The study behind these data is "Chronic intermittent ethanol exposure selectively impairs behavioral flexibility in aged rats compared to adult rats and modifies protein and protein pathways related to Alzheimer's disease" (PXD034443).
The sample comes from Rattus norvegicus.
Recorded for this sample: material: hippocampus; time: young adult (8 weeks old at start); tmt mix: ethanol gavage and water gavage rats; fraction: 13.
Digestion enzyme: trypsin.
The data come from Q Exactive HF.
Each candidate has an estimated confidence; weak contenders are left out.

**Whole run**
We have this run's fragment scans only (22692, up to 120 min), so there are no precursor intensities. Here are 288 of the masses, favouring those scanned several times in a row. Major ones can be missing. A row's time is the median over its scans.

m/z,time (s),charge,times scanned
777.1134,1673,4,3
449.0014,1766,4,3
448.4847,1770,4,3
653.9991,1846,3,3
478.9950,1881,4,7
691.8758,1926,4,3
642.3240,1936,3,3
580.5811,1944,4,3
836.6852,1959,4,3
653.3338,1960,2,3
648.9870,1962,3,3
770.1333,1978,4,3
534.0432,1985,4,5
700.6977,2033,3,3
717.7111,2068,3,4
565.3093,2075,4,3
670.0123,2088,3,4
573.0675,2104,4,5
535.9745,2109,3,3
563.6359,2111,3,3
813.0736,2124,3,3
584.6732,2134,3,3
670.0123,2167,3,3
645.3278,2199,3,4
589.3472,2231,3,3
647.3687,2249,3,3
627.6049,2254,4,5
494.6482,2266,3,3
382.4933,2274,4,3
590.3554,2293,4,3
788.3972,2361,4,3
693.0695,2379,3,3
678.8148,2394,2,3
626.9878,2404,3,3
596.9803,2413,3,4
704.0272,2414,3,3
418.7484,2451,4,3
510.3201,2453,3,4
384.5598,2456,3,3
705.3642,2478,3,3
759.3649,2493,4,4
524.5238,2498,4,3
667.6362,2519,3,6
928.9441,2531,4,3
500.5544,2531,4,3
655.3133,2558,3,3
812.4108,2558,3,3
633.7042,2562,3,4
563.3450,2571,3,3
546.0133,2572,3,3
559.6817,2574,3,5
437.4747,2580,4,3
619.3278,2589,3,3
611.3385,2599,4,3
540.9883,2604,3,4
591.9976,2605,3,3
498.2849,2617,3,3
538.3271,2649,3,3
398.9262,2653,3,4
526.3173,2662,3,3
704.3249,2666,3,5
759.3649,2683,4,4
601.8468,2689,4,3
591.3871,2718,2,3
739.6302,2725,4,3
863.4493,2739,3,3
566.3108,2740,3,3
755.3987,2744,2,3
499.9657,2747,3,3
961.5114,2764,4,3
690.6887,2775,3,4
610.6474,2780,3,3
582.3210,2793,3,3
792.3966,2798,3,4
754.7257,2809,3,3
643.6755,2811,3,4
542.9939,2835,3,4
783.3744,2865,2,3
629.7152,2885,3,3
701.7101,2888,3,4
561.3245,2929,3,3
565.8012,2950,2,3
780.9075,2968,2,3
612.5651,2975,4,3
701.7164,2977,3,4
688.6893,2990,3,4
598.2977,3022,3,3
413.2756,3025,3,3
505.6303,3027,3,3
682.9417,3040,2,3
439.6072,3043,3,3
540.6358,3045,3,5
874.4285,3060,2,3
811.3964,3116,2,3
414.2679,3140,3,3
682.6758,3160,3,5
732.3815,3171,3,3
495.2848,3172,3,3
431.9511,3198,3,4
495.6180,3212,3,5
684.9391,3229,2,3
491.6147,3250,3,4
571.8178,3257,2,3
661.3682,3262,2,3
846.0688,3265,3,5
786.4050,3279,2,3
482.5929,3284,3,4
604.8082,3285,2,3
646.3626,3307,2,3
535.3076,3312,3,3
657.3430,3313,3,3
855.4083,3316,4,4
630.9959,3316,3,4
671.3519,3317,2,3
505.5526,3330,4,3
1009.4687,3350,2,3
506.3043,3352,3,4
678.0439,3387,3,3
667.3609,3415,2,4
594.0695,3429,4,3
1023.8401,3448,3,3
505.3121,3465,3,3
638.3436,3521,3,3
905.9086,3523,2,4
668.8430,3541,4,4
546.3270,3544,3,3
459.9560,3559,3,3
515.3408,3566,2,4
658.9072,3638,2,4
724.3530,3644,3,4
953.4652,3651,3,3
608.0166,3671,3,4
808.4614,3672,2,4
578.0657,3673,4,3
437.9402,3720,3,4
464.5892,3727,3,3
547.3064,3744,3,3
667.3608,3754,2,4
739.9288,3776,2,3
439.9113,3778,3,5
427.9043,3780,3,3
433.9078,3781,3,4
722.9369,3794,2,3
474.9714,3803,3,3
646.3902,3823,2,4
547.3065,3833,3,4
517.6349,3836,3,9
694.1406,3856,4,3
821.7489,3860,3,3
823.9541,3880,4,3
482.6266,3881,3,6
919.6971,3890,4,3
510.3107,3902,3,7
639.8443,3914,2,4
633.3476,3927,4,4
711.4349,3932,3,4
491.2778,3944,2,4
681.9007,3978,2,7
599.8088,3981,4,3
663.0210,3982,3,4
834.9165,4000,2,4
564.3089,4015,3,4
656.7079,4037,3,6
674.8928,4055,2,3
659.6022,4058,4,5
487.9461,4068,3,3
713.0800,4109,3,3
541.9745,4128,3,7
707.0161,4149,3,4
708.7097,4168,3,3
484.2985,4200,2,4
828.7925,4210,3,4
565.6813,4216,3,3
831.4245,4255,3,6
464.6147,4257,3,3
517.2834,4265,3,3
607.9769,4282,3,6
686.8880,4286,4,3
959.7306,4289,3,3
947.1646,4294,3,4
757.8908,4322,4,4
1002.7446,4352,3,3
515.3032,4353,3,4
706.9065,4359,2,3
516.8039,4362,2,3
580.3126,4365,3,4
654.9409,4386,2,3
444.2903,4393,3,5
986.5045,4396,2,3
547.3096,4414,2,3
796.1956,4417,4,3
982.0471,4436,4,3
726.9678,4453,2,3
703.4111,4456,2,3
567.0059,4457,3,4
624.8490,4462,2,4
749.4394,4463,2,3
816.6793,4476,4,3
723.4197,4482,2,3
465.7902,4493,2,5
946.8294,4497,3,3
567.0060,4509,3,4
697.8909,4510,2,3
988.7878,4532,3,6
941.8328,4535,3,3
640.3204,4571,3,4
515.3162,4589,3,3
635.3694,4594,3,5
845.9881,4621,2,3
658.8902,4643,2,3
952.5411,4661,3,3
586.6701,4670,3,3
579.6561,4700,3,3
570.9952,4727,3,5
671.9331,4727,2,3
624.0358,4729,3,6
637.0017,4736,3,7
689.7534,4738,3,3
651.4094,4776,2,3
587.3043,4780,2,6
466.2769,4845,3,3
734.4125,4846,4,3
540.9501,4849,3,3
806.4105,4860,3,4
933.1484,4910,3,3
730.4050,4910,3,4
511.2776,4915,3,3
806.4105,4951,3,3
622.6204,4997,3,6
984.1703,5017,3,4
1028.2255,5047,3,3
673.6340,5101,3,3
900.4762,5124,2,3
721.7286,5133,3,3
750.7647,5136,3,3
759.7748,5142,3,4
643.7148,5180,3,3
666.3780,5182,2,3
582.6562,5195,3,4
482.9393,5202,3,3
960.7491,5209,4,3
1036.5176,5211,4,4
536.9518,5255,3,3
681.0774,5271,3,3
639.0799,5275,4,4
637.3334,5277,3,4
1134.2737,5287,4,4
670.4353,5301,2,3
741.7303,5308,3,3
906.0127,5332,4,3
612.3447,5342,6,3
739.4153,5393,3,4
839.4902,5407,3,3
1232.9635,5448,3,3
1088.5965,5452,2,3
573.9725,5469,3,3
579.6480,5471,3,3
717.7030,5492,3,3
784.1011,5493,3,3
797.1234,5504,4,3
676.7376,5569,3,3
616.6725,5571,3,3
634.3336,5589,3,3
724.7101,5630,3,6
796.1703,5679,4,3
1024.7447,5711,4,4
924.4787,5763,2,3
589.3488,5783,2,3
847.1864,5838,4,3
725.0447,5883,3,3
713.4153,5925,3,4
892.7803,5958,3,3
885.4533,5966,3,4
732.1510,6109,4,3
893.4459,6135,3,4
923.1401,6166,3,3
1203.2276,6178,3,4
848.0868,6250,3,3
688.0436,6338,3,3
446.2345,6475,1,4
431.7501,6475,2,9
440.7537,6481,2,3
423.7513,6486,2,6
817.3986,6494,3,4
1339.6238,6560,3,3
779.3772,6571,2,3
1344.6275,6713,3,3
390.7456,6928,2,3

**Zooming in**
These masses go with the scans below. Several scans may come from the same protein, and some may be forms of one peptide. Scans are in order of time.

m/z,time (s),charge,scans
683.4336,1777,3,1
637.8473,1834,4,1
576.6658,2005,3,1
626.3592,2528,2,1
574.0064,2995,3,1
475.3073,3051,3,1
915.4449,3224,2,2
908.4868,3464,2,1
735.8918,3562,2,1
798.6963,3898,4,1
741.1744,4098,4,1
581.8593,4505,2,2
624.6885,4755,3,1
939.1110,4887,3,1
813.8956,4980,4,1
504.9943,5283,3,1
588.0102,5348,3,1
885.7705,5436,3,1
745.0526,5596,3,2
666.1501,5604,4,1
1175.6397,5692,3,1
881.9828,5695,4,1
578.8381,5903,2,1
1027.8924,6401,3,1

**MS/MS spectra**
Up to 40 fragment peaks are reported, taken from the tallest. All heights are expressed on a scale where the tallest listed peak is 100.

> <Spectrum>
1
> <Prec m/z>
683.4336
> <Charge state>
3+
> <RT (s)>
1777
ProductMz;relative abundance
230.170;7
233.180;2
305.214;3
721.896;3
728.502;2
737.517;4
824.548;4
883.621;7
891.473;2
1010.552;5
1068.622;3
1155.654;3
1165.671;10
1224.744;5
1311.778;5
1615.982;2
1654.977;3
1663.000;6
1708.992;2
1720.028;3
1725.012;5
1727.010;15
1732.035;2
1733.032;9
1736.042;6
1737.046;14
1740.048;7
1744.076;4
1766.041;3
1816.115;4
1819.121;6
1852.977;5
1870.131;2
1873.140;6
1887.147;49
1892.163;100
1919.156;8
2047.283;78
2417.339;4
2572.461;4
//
Assigned peaks:
- 883.621: y2 +K(+304.21)K(+304.21)
- 1224.744: y5 +PED
- 1311.778: y6 +S
- 737.517: b1 +(+304.21)-K(+304.21)
- 824.548: b2 +S
- 1165.671: b5 +PED
- 305.214: whole tag
Sequences that fit:
* (+304.21)-K(+304.21)SPEDK(+304.21)K(+304.21) | 90%
Protein: SH3 and multiple ankyrin repeat domains protein 3 (Shank3, Q9JLU4)

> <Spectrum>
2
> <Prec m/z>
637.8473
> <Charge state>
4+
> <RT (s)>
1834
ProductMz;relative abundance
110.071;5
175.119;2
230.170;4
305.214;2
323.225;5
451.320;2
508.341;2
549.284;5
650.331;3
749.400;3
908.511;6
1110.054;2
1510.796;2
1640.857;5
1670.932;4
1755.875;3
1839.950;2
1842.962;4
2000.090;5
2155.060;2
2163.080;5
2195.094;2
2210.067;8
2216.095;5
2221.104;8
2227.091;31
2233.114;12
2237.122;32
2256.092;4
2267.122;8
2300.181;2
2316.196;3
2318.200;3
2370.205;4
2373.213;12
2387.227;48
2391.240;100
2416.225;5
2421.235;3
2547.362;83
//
Assigned peaks:
- 451.320: y1 +K(+304.21)
- 508.341: y2 +G
- 908.511: y5 +RDE
- 1670.932: y9
- 2000.090: y12 +TVE
- 549.284: b2 +(+304.21)-ED
- 650.331: b3 +T
- 749.400: b4 +V
- 1640.857: b9
- 305.214: whole tag
Sequences that fit:
* (+304.21)-EDTVETNK(+304.21)DRDEGK(+304.21) | 90%
Protein: Zinc finger protein 318 (Zfp318, F1M0H0)

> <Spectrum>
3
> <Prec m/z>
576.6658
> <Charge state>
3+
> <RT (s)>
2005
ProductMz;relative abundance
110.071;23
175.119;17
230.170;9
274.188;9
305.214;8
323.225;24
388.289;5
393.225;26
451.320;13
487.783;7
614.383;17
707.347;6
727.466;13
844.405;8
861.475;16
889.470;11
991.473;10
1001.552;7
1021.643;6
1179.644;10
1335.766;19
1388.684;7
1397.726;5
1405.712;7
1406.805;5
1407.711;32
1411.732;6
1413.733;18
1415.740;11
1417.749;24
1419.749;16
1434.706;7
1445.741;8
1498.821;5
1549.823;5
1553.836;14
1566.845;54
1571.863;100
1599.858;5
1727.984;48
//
Assigned peaks:
- 175.119: y1 +R
- 393.225: y3 +AF
- 707.347: y6 +QAD
- 844.405: y7 +H
- 991.473: y8 +F
- 1021.643: b3 +(+304.21)-K(+304.21)FH
- 1335.766: b6 +QAD
- 1406.805: b7 +A
- 1727.984: parent
- 110.071: imm(H)
- 305.214: whole tag
Sequences that fit:
* (+304.21)-K(+304.21)FHQADAFR | 99%
Protein: Clavesin-1 (Clvs1, A6JFQ6)

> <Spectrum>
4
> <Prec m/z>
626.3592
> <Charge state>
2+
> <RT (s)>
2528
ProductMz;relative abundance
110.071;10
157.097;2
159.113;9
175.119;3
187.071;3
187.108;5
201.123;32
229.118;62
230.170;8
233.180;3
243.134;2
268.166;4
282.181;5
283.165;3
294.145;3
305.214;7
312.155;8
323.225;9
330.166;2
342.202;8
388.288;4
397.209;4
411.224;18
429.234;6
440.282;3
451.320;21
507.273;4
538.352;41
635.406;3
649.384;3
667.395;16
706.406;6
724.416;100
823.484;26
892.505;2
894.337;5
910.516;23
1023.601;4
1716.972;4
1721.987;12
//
Assigned peaks:
- 451.320: y1 +K(+304.21)
- 538.352: y2 +S
- 667.395: y3 +E
- 724.416: y4 +G
- 823.484: y5 +V
- 910.516: y6 +S
- 1023.601: y7 +L
- 229.118: b2 +VE
- 342.202: b3 +L
- 429.234: b4 +S
- 649.384: y3-18
- 706.406: y4-18
- 892.505: y6-18
- 411.224: b4-18
- 201.123: a2
- 157.097: int. VG
- 159.113: int. SV-28
- 187.071: int. GE
- 187.108: int. SV
- 243.134: int. EL
- 312.155: int. ELS-18
- 330.166: int. ELS
- 305.214: whole tag
Sequences that fit:
* VELSVGESK(+304.21) | 99%
Protein: Neural cell adhesion molecule 2 (Ncam2, Q6RKB3)

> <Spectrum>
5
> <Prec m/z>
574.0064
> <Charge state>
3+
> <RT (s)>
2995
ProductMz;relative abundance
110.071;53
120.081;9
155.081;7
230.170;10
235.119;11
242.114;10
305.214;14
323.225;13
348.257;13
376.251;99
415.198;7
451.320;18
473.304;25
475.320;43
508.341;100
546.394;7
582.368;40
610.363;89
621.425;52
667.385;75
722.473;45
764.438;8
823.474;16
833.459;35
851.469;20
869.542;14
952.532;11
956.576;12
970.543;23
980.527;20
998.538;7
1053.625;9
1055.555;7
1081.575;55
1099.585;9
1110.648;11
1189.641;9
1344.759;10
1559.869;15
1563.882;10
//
Assigned peaks:
- 451.320: y1 +K(+304.21)
- 508.341: y2 +G
- 621.425: y3 +I
- 722.473: y4 +T
- 869.542: y5 +F
- 956.576: y6 +S
- 1053.625: y7 +P
- 1110.648: y8 +G
- 1344.759: y10 +PH
- 376.251: b1 +(+304.21)-A
- 473.304: b2 +P
- 610.363: b3 +H
- 667.385: b4 +G
- 764.438: b5 +P
- 851.469: b6 +S
- 998.538: b7 +F
- 1099.585: b8 +T
- 833.459: b6-18
- 980.527: b7-18
- 1081.575: b8-18
- 348.257: a1
- 582.368: a3
- 823.474: a6
- 970.543: a7
- 155.081: int. GP
- 235.119: int. PH
- 242.114: int. GPS
- 110.071: imm(H)
- 120.081: imm(F)
- 305.214: whole tag
Sequences that fit:
* (+304.21)-APHGPSFTIGK(+304.21) | 99%
Protein: Glutamate receptor ionotropic, NMDA 2A (Grin2a, Q00959)

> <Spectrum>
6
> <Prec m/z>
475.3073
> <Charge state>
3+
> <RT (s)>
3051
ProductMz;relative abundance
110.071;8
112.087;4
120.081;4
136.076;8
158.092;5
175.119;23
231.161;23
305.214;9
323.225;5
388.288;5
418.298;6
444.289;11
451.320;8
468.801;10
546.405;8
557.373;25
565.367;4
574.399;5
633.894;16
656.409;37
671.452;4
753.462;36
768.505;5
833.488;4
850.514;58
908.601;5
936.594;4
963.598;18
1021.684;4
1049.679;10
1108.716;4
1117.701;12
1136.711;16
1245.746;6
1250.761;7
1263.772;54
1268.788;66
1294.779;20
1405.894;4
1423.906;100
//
Assigned peaks:
- 175.119: y1 +R
- 656.409: y6
- 753.462: y7 +P
- 850.514: y8 +P
- 963.598: y9 +L
- 231.161: b1^2 +(+304.21)-R
- 574.399: b2 +L
- 671.452: b3 +P
- 768.505: b4 +P
- 936.594: b6 +PA
- 468.801: b6^2
- 1049.679: b7 +I
- 1136.711: b8 +S
- 158.092: y1-17
- 833.488: y8-17
- 557.373: b2-17
- 546.405: a2
- 908.601: a6
- 1021.684: a7
- 1108.716: a8
- 1423.906: parent
- 112.087: imm(R-17)
- 305.214: whole tag
Sequences that fit:
* (+304.21)-RLPPPAISLR | 99%
Protein: SH3 and multiple ankyrin repeat domains protein 1 (Shank1, Q9WV48)

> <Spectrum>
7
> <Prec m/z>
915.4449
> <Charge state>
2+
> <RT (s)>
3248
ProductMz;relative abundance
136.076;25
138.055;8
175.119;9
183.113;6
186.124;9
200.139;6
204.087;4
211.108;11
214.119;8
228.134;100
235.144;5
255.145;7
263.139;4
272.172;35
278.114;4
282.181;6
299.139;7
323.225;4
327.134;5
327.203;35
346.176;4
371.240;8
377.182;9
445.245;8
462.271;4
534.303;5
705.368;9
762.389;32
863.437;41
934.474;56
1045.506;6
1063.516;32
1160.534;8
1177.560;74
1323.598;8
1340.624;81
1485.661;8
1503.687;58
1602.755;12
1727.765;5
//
Assigned peaks: no ion series assigned
Sequences that fit: no reliable match

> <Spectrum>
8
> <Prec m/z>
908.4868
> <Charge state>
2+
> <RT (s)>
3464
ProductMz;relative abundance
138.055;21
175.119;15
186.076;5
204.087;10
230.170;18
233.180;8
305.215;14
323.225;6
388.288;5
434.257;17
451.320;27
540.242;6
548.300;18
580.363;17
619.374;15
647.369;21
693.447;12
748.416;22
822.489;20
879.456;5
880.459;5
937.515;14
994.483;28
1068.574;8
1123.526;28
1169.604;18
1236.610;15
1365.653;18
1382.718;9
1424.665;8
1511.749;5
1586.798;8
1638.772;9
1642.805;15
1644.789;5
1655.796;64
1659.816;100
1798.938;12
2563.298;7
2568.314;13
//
Assigned peaks:
- 451.320: y1 +K(+304.21)
- 580.363: y2 +E
- 693.447: y3 +I
- 822.489: y4 +E
- 937.515: y5 +D
- 1169.604: y7 +TM
- 1382.718: y9 +NV
- 434.257: b1 +(+304.21)-E
- 548.300: b2 +N
- 647.369: b3 +V
- 748.416: b4 +T
- 879.456: b5 +M
- 994.483: b6 +D
- 1123.526: b7 +E
- 1236.610: b8 +I
- 1365.653: b9 +E
- 619.374: a3
- 305.215: whole tag
Sequences that fit:
* (+304.21)-ENVTMDEIEK(+304.21) | 99%
Protein: ATP-dependent translocase ABCB1 (Abcb1, P43245)

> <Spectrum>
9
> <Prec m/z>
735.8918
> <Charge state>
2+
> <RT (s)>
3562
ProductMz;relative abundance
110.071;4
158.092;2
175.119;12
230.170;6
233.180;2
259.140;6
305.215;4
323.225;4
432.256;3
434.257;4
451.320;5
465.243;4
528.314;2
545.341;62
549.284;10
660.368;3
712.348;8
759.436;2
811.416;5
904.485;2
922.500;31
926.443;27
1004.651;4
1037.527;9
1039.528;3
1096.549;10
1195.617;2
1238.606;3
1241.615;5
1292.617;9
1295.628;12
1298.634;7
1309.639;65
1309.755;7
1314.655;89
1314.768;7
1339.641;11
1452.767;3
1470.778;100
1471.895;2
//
Assigned peaks:
- 175.119: y1 +R
- 432.256: y4 +GVT
- 545.341: y5 +L
- 660.368: y6 +D
- 759.436: y7 +V
- 922.500: y8 +Y
- 1037.527: y9 +D
- 434.257: b1 +(+304.21)-E
- 549.284: b2 +D
- 712.348: b3 +Y
- 811.416: b4 +V
- 926.443: b5 +D
- 1039.528: b6 +L
- 1096.549: b7 +G
- 1195.617: b8 +V
- 158.092: y1-17
- 259.140: y2-17
- 528.314: y5-17
- 904.485: y8-18
- 1470.778: parent
- 305.215: whole tag
Sequences that fit:
* (+304.21)-EDYVDLGVTR | 99%
Protein: SH3 and multiple ankyrin repeat domains protein 1 (Shank1, Q9WV48)

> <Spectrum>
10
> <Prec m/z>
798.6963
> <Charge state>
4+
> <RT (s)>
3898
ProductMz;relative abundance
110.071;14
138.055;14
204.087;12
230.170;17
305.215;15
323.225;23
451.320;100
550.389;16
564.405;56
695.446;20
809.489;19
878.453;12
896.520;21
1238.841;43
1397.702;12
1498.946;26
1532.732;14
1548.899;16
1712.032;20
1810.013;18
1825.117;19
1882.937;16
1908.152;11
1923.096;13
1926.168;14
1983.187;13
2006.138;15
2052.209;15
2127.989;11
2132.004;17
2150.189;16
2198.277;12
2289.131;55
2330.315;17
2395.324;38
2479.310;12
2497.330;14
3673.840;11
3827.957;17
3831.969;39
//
Assigned peaks:
- 451.320: y1 +K(+304.21)
- 564.405: y2 +L
- 695.446: y3 +M
- 809.489: y4 +N
- 896.520: y5 +S
- 1548.899: b5
- 1810.013: b7 +FN
- 1923.096: b8 +L
- 2497.330: b14
- 1238.841: b3-98
- 1712.032: b7-98
- 1825.117: b8-98
- 1926.168: b9-98
- 2006.138: b9-18
- 1983.187: b10-98
- 2150.189: b11-18
- 2198.277: b12-98
- 2479.310: b14-18
- 305.215: whole tag
Sequences that fit:
* (+304.21)-K(+304.21)K(+304.21)S(+79.97)PDFNLTGSQSNMLK(+304.21) | 99%
Protein: Glutamate receptor ionotropic, NMDA 2A (Grin2a, Q00959)

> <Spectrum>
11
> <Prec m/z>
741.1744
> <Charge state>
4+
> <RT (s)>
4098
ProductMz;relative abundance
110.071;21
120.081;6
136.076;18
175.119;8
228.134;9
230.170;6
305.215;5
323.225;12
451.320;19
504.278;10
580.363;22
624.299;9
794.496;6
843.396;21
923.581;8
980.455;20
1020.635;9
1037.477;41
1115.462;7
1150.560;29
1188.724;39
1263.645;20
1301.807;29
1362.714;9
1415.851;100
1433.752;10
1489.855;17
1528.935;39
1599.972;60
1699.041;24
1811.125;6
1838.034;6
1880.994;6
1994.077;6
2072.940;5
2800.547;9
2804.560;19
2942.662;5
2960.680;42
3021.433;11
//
Assigned peaks:
- 175.119: y1 +R
- 504.278: y4 +VTE
- 843.396: y7 +SHD
- 980.455: y8 +H
- 1037.477: y9 +G
- 1150.560: y10 +L
- 1263.645: y11 +L
- 1362.714: y12 +V
- 1433.752: y13 +A
- 923.581: b3 +(+304.21)-EK(+304.21)G
- 1020.635: b4 +P
- 1188.724: b6 +PA
- 1301.807: b7 +L
- 1415.851: b8 +N
- 1528.935: b9 +I
- 1599.972: b10 +A
- 1699.041: b11 +V
- 228.134: int. LN
- 110.071: imm(H)
- 305.215: whole tag
Sequences that fit:
* (+304.21)-EK(+304.21)GPPALNIAVLLGHSHDVTER | 99%
Protein: Glutamate receptor ionotropic, NMDA 2A (Grin2a, Q00959)

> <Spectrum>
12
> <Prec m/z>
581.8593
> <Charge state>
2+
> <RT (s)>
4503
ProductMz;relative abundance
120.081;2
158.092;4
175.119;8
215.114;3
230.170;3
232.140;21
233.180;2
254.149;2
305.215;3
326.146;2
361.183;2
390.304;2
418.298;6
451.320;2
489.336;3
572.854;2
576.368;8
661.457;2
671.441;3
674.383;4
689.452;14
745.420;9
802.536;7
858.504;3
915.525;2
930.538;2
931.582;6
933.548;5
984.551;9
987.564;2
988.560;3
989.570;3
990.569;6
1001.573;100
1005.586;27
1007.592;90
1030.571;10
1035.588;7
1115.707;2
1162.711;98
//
Assigned peaks:
- 175.119: y1 +R
- 232.140: y2 +G
- 361.183: y3 +E
- 674.383: y6 +SLL
- 745.420: y7 +A
- 418.298: b1 +(+304.21)-L
- 489.336: b2 +A
- 576.368: b3 +S
- 689.452: b4 +L
- 802.536: b5 +L
- 931.582: b6 +E
- 158.092: y1-17
- 215.114: y2-17
- 671.441: b4-18
- 390.304: a1
- 661.457: a4
- 572.854: parent-18^2
- 1162.711: parent
- 305.215: whole tag
Sequences that fit:
* (+304.21)-LASLLEGR | 99%
Protein: SH3 and multiple ankyrin repeat domains protein 3 (Shank3, Q9JLU4)

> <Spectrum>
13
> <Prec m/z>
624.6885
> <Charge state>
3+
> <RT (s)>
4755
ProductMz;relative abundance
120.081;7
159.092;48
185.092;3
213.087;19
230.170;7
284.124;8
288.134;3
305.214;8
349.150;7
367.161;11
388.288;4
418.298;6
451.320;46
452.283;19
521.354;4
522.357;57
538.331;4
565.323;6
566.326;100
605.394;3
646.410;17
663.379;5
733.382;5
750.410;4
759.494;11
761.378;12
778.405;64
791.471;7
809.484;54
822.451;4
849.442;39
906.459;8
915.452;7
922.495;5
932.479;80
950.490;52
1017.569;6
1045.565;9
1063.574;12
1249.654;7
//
Assigned peaks:
- 451.320: y1 +K(+304.21)
- 522.357: y2 +A
- 809.484: y4 +WT
- 452.283: b1 +(+304.21)-F
- 566.326: b2 +N
- 663.379: b3 +P
- 778.405: b4 +D
- 849.442: b5 +A
- 950.490: b6 +T
- 1063.574: b7 +I
- 1249.654: b8 +W
- 605.394: y3-18
- 791.471: y4-18
- 761.378: b4-17
- 932.479: b6-18
- 1045.565: b7-18
- 538.331: a2
- 750.410: a4
- 922.495: a6
- 185.092: int. PD-28
- 213.087: int. PD
- 284.124: int. PDA
- 288.134: int. WT
- 120.081: imm(F)
- 159.092: imm(W)
- 305.214: whole tag
Sequences that fit:
* (+304.21)-FNPDATIWTAK(+304.21) | 99%
Protein: SH3 and multiple ankyrin repeat domains protein 1 (Shank1, Q9WV48)

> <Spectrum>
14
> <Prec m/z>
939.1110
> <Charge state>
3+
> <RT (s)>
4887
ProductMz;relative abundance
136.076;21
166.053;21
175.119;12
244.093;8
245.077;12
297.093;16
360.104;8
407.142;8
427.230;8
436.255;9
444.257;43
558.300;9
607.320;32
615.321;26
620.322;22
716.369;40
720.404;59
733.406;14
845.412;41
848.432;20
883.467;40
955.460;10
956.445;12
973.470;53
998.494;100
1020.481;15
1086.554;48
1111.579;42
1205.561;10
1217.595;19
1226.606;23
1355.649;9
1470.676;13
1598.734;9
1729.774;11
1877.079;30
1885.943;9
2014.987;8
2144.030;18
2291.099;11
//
Assigned peaks:
- 175.119: y1 +R
- 444.257: y4 +PAT
- 558.300: y5 +N
- 615.321: y6 +G
- 716.369: y7 +T
- 845.412: y8 +E
- 973.470: y9 +Q
- 1086.554: y10 +L
- 1217.595: y11 +M
- 436.255: b1 +(+304.21)-M
- 607.320: b3 +GN
- 720.404: b4 +L
- 883.467: b5 +Y
- 998.494: b6 +D
- 1111.579: b7 +I
- 1226.606: b8 +D
- 1355.649: b9 +E
- 1470.676: b10 +D
- 1598.734: b11 +Q
- 1729.774: b12 +M
- 427.230: y4-17
- 955.460: y9-18
- 956.445: y9-17
- 244.093: int. DQ
- 245.077: int. DE
- 360.104: int. DED
- 136.076: imm(Y)
Sequences that fit:
* (+304.21)-MGNLYDIDEDQMLQETGNPATR | 99%
Protein: Glutamate receptor ionotropic, NMDA 2A (Grin2a, Q00959)

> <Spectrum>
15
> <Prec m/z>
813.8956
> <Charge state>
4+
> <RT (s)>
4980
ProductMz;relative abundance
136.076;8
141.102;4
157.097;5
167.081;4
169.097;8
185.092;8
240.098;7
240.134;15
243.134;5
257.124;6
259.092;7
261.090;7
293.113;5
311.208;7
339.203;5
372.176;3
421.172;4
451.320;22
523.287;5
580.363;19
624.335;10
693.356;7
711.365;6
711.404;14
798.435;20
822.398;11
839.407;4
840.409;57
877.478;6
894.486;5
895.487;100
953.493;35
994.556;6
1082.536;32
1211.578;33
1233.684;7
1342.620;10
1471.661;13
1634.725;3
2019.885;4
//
Assigned peaks:
- 451.320: y1 +K(+304.21)
- 580.363: y2 +E
- 711.404: y3 +M
- 798.435: y4 +S
- 895.487: y5 +P
- 994.556: y6 +V
- 1233.684: y9 +PAA
- 523.287: b2 +(+304.21)-SM
- 624.335: b3 +T
- 711.365: b4 +S
- 840.409: b5 +E
- 953.493: b6 +L
- 1082.536: b7 +E
- 1211.578: b8 +E
- 1342.620: b9 +M
- 1471.661: b10 +E
- 1634.725: b11 +Y
- 2019.885: b14 +EQQ
- 877.478: y5-18
- 693.356: b4-18
- 822.398: b5-18
- 141.102: int. PA-28
- 157.097: int. PS-28
- 167.081: int. PS-18
- 169.097: int. PA
- 185.092: int. PS
- 240.134: int. PAA
- 243.134: int. EL
- 257.124: int. QQ
- 259.092: int. EE
- 261.090: int. EM
- 293.113: int. EY
- 339.203: int. PAAV
- 372.176: int. ELE
- 421.172: int. YEQ
- 136.076: imm(Y)
Sequences that fit:
* (+304.21)-SMTSELEEMEYEQQPAAVPSMEK(+304.21) | 99%
Protein: a variant or close relative of SH3 and multiple ankyrin repeat domains protein 1 (Shank1, Q9WV48)

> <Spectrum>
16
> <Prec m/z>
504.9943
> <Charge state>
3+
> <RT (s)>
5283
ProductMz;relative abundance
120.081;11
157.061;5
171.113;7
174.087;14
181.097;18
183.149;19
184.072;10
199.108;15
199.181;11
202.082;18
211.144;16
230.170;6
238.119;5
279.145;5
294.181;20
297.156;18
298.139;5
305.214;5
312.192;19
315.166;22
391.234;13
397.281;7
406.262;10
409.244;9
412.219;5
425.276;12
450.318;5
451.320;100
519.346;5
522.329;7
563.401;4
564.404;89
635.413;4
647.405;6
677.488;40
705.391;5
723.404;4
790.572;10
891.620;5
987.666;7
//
Assigned peaks:
- 451.320: y1 +K(+304.21)
- 564.404: y2 +I
- 677.488: y3 +I
- 790.572: y4 +I
- 891.620: y5 +T
- 202.082: b2 +NS
- 315.166: b3 +I
- 412.219: b4 +P
- 723.404: b7 +IPT
- 184.072: b2-18
- 297.156: b3-18
- 298.139: b3-17
- 705.391: b7-18
- 174.087: a2
- 171.113: int. PT-28
- 181.097: int. PT-18
- 183.149: int. IP-28
- 199.108: int. PT
- 211.144: int. IP
- 294.181: int. IPT-18
- 312.192: int. IPT
- 409.244: int. PIPT
- 425.276: int. IPTI
- 522.329: int. PIPTI
- 635.413: int. PIPTII
- 305.214: whole tag
Sequences that fit:
* NSIPIPTIIIK(+304.21) | 99%
Protein: SH3 and multiple ankyrin repeat domains protein 1 (Shank1, Q9WV48)

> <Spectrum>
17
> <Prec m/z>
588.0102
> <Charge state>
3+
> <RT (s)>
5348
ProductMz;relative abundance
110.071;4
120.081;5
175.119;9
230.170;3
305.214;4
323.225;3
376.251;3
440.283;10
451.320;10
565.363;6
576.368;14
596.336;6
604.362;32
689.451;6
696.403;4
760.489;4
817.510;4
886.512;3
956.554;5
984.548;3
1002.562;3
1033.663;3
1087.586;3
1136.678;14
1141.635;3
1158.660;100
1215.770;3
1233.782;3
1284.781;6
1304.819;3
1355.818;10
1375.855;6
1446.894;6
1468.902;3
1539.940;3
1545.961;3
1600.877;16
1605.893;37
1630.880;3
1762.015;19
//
Assigned peaks: no ion series assigned
Sequences that fit: no reliable match

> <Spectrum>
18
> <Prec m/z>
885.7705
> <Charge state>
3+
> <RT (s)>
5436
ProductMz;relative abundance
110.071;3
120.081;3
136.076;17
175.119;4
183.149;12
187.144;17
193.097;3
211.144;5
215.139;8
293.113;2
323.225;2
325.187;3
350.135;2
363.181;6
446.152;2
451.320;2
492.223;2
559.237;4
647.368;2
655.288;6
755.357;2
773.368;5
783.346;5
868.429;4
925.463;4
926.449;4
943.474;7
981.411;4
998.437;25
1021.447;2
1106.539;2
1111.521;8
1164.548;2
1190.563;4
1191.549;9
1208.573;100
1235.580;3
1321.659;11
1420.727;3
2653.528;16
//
Assigned peaks:
- 175.119: y1 +R
- 363.181: y3 +GM
- 492.223: y4 +E
- 655.288: y5 +Y
- 783.346: y6 +Q
- 998.437: y8 +NT
- 1111.521: y9 +I
- 1208.573: y10 +P
- 1321.659: y11 +L
- 1420.727: y12 +V
- 1164.548: y20^2
- 215.139: b2 +TI
- 773.368: b7
- 943.474: b9 +LG
- 1106.539: b10 +Y
- 1235.580: b11 +E
- 981.411: y8-17
- 1190.563: y10-18
- 1191.549: y10-17
- 755.357: b7-18
- 925.463: b9-18
- 926.449: b9-17
- 187.144: a2
- 183.149: int. LP-28
- 211.144: int. LP
- 293.113: int. YE
- 325.187: int. PIN
- 350.135: int. GYE
- 446.152: int. DNTD
- 136.076: imm(Y)
Sequences that fit:
* TIIDNTDLGYEVLPINTQYEGMR | 99%
Protein: Mitochondrial outer membrane protein SLC25A46 (Slc25a46, Q5EB62)

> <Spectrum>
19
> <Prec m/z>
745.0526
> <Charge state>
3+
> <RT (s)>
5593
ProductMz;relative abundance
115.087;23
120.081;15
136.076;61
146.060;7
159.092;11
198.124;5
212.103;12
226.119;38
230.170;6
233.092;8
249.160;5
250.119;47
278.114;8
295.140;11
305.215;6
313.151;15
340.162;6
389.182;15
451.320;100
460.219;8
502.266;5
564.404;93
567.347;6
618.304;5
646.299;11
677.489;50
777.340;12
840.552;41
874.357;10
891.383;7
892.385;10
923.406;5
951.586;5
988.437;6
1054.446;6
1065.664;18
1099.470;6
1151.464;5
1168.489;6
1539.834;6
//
Assigned peaks:
- 451.320: y1 +K(+304.21)
- 564.404: y2 +I
- 677.489: y3 +L
- 840.552: y4 +Y
- 1065.664: y6 +PQ
- 278.114: b2 +NY
- 923.406: b7
- 1054.446: b8 +M
- 1168.489: b9 +N
- 951.586: y5-17
- 1151.464: b9-17
- 250.119: a2
- 198.124: int. PQ-28
- 212.103: int. PN
- 226.119: int. PQ
- 295.140: int. PNT-18
- 313.151: int. PNT
- 340.162: int. NPQ
- 389.182: int. PQY
- 460.219: int. PNTF
- 502.266: int. PQYL
- 646.299: int. PNTFW
- 777.340: int. PNTFWM
- 120.081: imm(F)
- 136.076: imm(Y)
- 159.092: imm(W)
- 305.215: whole tag
Sequences that fit:
* NYPNTFWMNPQYLIK(+304.21) | 99%
Protein: Calpain-2 catalytic subunit (Capn2, Q07009)

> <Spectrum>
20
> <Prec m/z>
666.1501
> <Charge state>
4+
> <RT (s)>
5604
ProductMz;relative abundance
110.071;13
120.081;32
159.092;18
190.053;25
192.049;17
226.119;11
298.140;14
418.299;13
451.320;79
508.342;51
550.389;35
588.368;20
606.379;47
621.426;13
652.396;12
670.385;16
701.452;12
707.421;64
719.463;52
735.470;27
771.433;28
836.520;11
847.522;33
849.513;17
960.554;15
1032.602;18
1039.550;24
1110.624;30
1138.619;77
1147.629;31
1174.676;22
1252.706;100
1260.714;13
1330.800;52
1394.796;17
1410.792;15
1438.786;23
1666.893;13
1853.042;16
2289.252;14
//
Assigned peaks:
- 451.320: y1 +K(+304.21)
- 550.389: y2 +V
- 735.470: y4 +GQ
- 849.513: y5 +N
- 418.299: b1 +(+304.21)-L
- 606.379: b3 +ST
- 719.463: b4 +I
- 847.522: b5 +Q
- 1032.602: b7 +NA
- 1147.629: b8 +D
- 1260.714: b9 +L
- 588.368: b3-18
Sequences that fit:
* (+304.21)-LSTIQNADLIVVIQNGQVK(+304.21) | 99%
Protein: ATP-dependent translocase ABCB1 (Abcb1, P43245)

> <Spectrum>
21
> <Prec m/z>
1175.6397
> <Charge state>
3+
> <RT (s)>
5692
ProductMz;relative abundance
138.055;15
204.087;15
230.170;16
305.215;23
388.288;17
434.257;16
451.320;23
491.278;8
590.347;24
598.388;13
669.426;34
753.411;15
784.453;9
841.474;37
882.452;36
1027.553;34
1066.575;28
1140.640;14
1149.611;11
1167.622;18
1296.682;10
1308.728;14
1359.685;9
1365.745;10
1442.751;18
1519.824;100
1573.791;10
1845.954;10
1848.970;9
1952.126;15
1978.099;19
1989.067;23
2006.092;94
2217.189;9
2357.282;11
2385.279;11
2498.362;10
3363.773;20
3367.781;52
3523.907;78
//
Assigned peaks:
- 451.320: y1 +K(+304.21)
- 598.388: y2 +F
- 669.426: y3 +A
- 784.453: y4 +D
- 841.474: y5 +G
- 1027.553: y6 +W
- 1140.640: y7 +L
- 1308.728: y9 +PA
- 1365.745: y10 +G
- 1519.824: y12 +PG
- 1952.126: y13 +K(+304.21)
- 434.257: b1 +(+304.21)-E
- 491.278: b2 +G
- 590.347: b3 +V
- 753.411: b4 +Y
- 882.452: b5 +E
- 1066.575: b7 +LA
- 1167.622: b8 +T
- 1442.751: b10 +FQ
- 1573.791: b11 +M
- 2006.092: b12 +K(+304.21)
- 2217.189: b15 +PGG
- 2385.279: b17 +PA
- 2498.362: b18 +L
- 1149.611: b8-18
- 1296.682: b9-18
- 1989.067: b12-17
- 1978.099: a12
- 2357.282: a17
- 305.215: whole tag
Sequences that fit:
* (+304.21)-EGVYELATFQMK(+304.21)PGGPALWGDAFK(+304.21) | 99%
Protein: Nipsnap homolog 3A (C. elegans) (Nipsnap3b, A0A8I6G695)

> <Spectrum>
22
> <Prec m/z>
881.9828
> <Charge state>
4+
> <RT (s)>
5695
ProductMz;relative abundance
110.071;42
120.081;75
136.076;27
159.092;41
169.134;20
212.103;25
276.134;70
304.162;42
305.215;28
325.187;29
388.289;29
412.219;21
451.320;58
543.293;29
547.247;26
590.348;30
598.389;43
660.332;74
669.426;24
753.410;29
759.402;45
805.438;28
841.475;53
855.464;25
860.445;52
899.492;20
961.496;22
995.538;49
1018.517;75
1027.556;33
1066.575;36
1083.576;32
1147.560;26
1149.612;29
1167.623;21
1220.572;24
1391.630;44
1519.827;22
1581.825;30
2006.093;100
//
The same neutral mass as scan 21, in a different charge state and at about the same time. Shared peaks include scan 21's b8, b12, y1, y2, y3, y5, y6 and y12.
Assigned peaks:
- 451.320: y1 +K(+304.21)
- 598.389: y2 +F
- 669.426: y3 +A
- 841.475: y5 +GD
- 1027.556: y6 +W
- 1519.827: y12
- 590.348: b3 +(+304.21)-EGV
- 753.410: b4 +Y
- 995.538: b6 +EL
- 1066.575: b7 +A
- 1167.623: b8 +T
- 2006.093: b12
- 1149.612: b8-18
- 212.103: int. PGG
- 276.134: int. FQ
- 120.081: imm(F)
- 136.076: imm(Y)
- 159.092: imm(W)
- 305.215: whole tag
Sequences that fit:
* (+304.21)-EGVYELATFQMK(+304.21)PGGPALWGDAFK(+304.21) | 90%
Protein: Nipsnap homolog 3A (C. elegans) (Nipsnap3b, A0A8I6G695)

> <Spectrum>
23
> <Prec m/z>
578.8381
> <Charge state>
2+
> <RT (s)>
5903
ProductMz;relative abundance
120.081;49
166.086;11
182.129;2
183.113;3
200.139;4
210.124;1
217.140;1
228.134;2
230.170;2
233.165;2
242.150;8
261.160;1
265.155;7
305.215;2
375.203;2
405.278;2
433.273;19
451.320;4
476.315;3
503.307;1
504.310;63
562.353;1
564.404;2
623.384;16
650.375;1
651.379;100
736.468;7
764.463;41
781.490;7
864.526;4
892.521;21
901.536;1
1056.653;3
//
Assigned peaks:
- 166.086: y1 +F
- 265.155: y2 +V
- 433.273: b1 +(+304.21)-Q
- 504.310: b2 +A
- 651.379: b3 +F
- 764.463: b4 +L
- 892.521: b5 +Q
- 375.203: y3-18
- 405.278: a1
- 476.315: a2
- 623.384: a3
- 736.468: a4
- 864.526: a5
- 200.139: int. QV-28
- 228.134: int. QV
- 233.165: int. FL-28
- 242.150: int. LQ
- 261.160: int. FL
- 120.081: imm(F)
- 305.215: whole tag
Sequences that fit:
* (+304.21)-QAFLQVF | 99%
Protein: Neural cell adhesion molecule 2 (Ncam2, Q6RKB3)

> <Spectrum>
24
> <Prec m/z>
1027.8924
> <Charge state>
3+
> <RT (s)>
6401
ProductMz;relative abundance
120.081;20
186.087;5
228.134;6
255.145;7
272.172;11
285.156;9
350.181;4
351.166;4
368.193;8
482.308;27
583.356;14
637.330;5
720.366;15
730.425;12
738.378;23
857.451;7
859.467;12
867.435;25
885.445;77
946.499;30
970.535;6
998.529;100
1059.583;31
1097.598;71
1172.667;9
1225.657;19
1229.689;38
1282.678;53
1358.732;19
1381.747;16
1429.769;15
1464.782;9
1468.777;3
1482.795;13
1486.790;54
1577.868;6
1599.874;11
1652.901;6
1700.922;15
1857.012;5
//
Assigned peaks:
- 272.172: y2 +PR
- 482.308: y4 +PL
- 583.356: y5 +T
- 730.425: y6 +F
- 859.467: y7 +E
- 946.499: y8 +S
- 1059.583: y9 +I
- 1172.667: y10 +I
- 1229.689: y11 +G
- 1358.732: y12 +E
- 1429.769: y13 +A
- 1486.790: y14 +G
- 1599.874: y15 +L
- 1700.922: y16 +T
- 1857.012: y18 +GV
- 637.330: b4
- 738.378: b5 +T
- 885.445: b6 +F
- 998.529: b7 +I
- 1097.598: b8 +V
- 1225.657: b9 +Q
- 1282.678: b10 +G
- 1381.747: b11 +V
- 1482.795: b12 +T
- 1652.901: b14 +LG
- 255.145: y2-17
- 1468.777: y14-18
- 720.366: b5-18
- 867.435: b6-18
- 1464.782: b12-18
- 1577.868: b13-18
- 857.451: a6
- 970.535: a7
- 186.087: int. QG
- 228.134: int. VQ
- 285.156: int. VQG
- 120.081: imm(F)
Sequences that fit:
* (+304.21)-GMGSTFIVQGVTLGAEGIISEFTPLPR | 99%
Protein: Mitochondrial outer membrane protein SLC25A46 (Slc25a46, Q5EB62)

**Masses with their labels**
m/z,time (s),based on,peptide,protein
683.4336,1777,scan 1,(+304.21)-K(+304.21)SPEDK(+304.21)K(+304.21),Shank3
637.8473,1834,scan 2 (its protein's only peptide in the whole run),(+304.21)-EDTVETNK(+304.21)DRDEGK(+304.21),Zfp318 (rests on one peptide)
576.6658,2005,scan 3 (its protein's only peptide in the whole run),(+304.21)-K(+304.21)FHQADAFR,Clvs1 (rests on one peptide)
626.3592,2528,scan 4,VELSVGESK(+304.21),Ncam2
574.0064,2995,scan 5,(+304.21)-APHGPSFTIGK(+304.21),Grin2a
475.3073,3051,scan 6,(+304.21)-RLPPPAISLR,Shank1
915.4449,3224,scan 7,unknown,-
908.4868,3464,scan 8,(+304.21)-ENVTMDEIEK(+304.21),Abcb1
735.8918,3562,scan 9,(+304.21)-EDYVDLGVTR,Shank1
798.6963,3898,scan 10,(+304.21)-K(+304.21)K(+304.21)S(+79.97)PDFNLTGSQSNMLK(+304.21),Grin2a
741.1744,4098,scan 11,(+304.21)-EK(+304.21)GPPALNIAVLLGHSHDVTER,Grin2a
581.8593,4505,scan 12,(+304.21)-LASLLEGR,Shank3
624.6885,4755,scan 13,(+304.21)-FNPDATIWTAK(+304.21),Shank1
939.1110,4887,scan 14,(+304.21)-MGNLYDIDEDQMLQETGNPATR,Grin2a
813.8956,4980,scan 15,(+304.21)-SMTSELEEMEYEQQPAAVPSMEK(+304.21),a variant or close relative of Shank1
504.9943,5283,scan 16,NSIPIPTIIIK(+304.21),Shank1
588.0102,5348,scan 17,unknown,-
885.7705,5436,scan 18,TIIDNTDLGYEVLPINTQYEGMR,Slc25a46
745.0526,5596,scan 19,NYPNTFWMNPQYLIK(+304.21),Capn2
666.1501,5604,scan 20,(+304.21)-LSTIQNADLIVVIQNGQVK(+304.21),Abcb1
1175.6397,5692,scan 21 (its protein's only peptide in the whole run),(+304.21)-EGVYELATFQMK(+304.21)PGGPALWGDAFK(+304.21),Nipsnap3b (rests on one peptide)
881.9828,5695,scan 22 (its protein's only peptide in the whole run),(+304.21)-EGVYELATFQMK(+304.21)PGGPALWGDAFK(+304.21),Nipsnap3b (rests on one peptide)
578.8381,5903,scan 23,(+304.21)-QAFLQVF,Ncam2
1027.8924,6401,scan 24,(+304.21)-GMGSTFIVQGVTLGAEGIISEFTPLPR,Slc25a46

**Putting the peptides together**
- Scans 1 and 12: 2 peptides of SH3 and multiple ankyrin repeat domains protein 3 (Shank3, Q9JLU4). These scans cover residues 788-795 and 1188-1194 of its 1740 residues.
- Scans 4 and 23: 2 peptides of Neural cell adhesion molecule 2 (Ncam2, Q6RKB3). These scans cover residues 30-38 and 293-299 of its 837 residues.
- Scans 5, 10, 11 and 14: 4 peptides of Glutamate receptor ionotropic, NMDA 2A (Grin2a, Q00959). These scans cover residues 28-49, 593-603, 880-896 and 1242-1263 of its 1464 residues.
- Scans 6, 9, 13, 15 and 16: 5 peptides of SH3 and multiple ankyrin repeat domains protein 1 (Shank1, Q9WV48) or of its close relatives.
- Scans 8 and 20: 2 peptides of ATP-dependent translocase ABCB1 (Abcb1, P43245). These scans cover residues 492-501 and 1233-1251 of its 1277 residues.
- Scans 18 and 24: 2 peptides of Mitochondrial outer membrane protein SLC25A46 (Slc25a46, Q5EB62). These scans cover residues 162-188 and 348-370 of its 418 residues.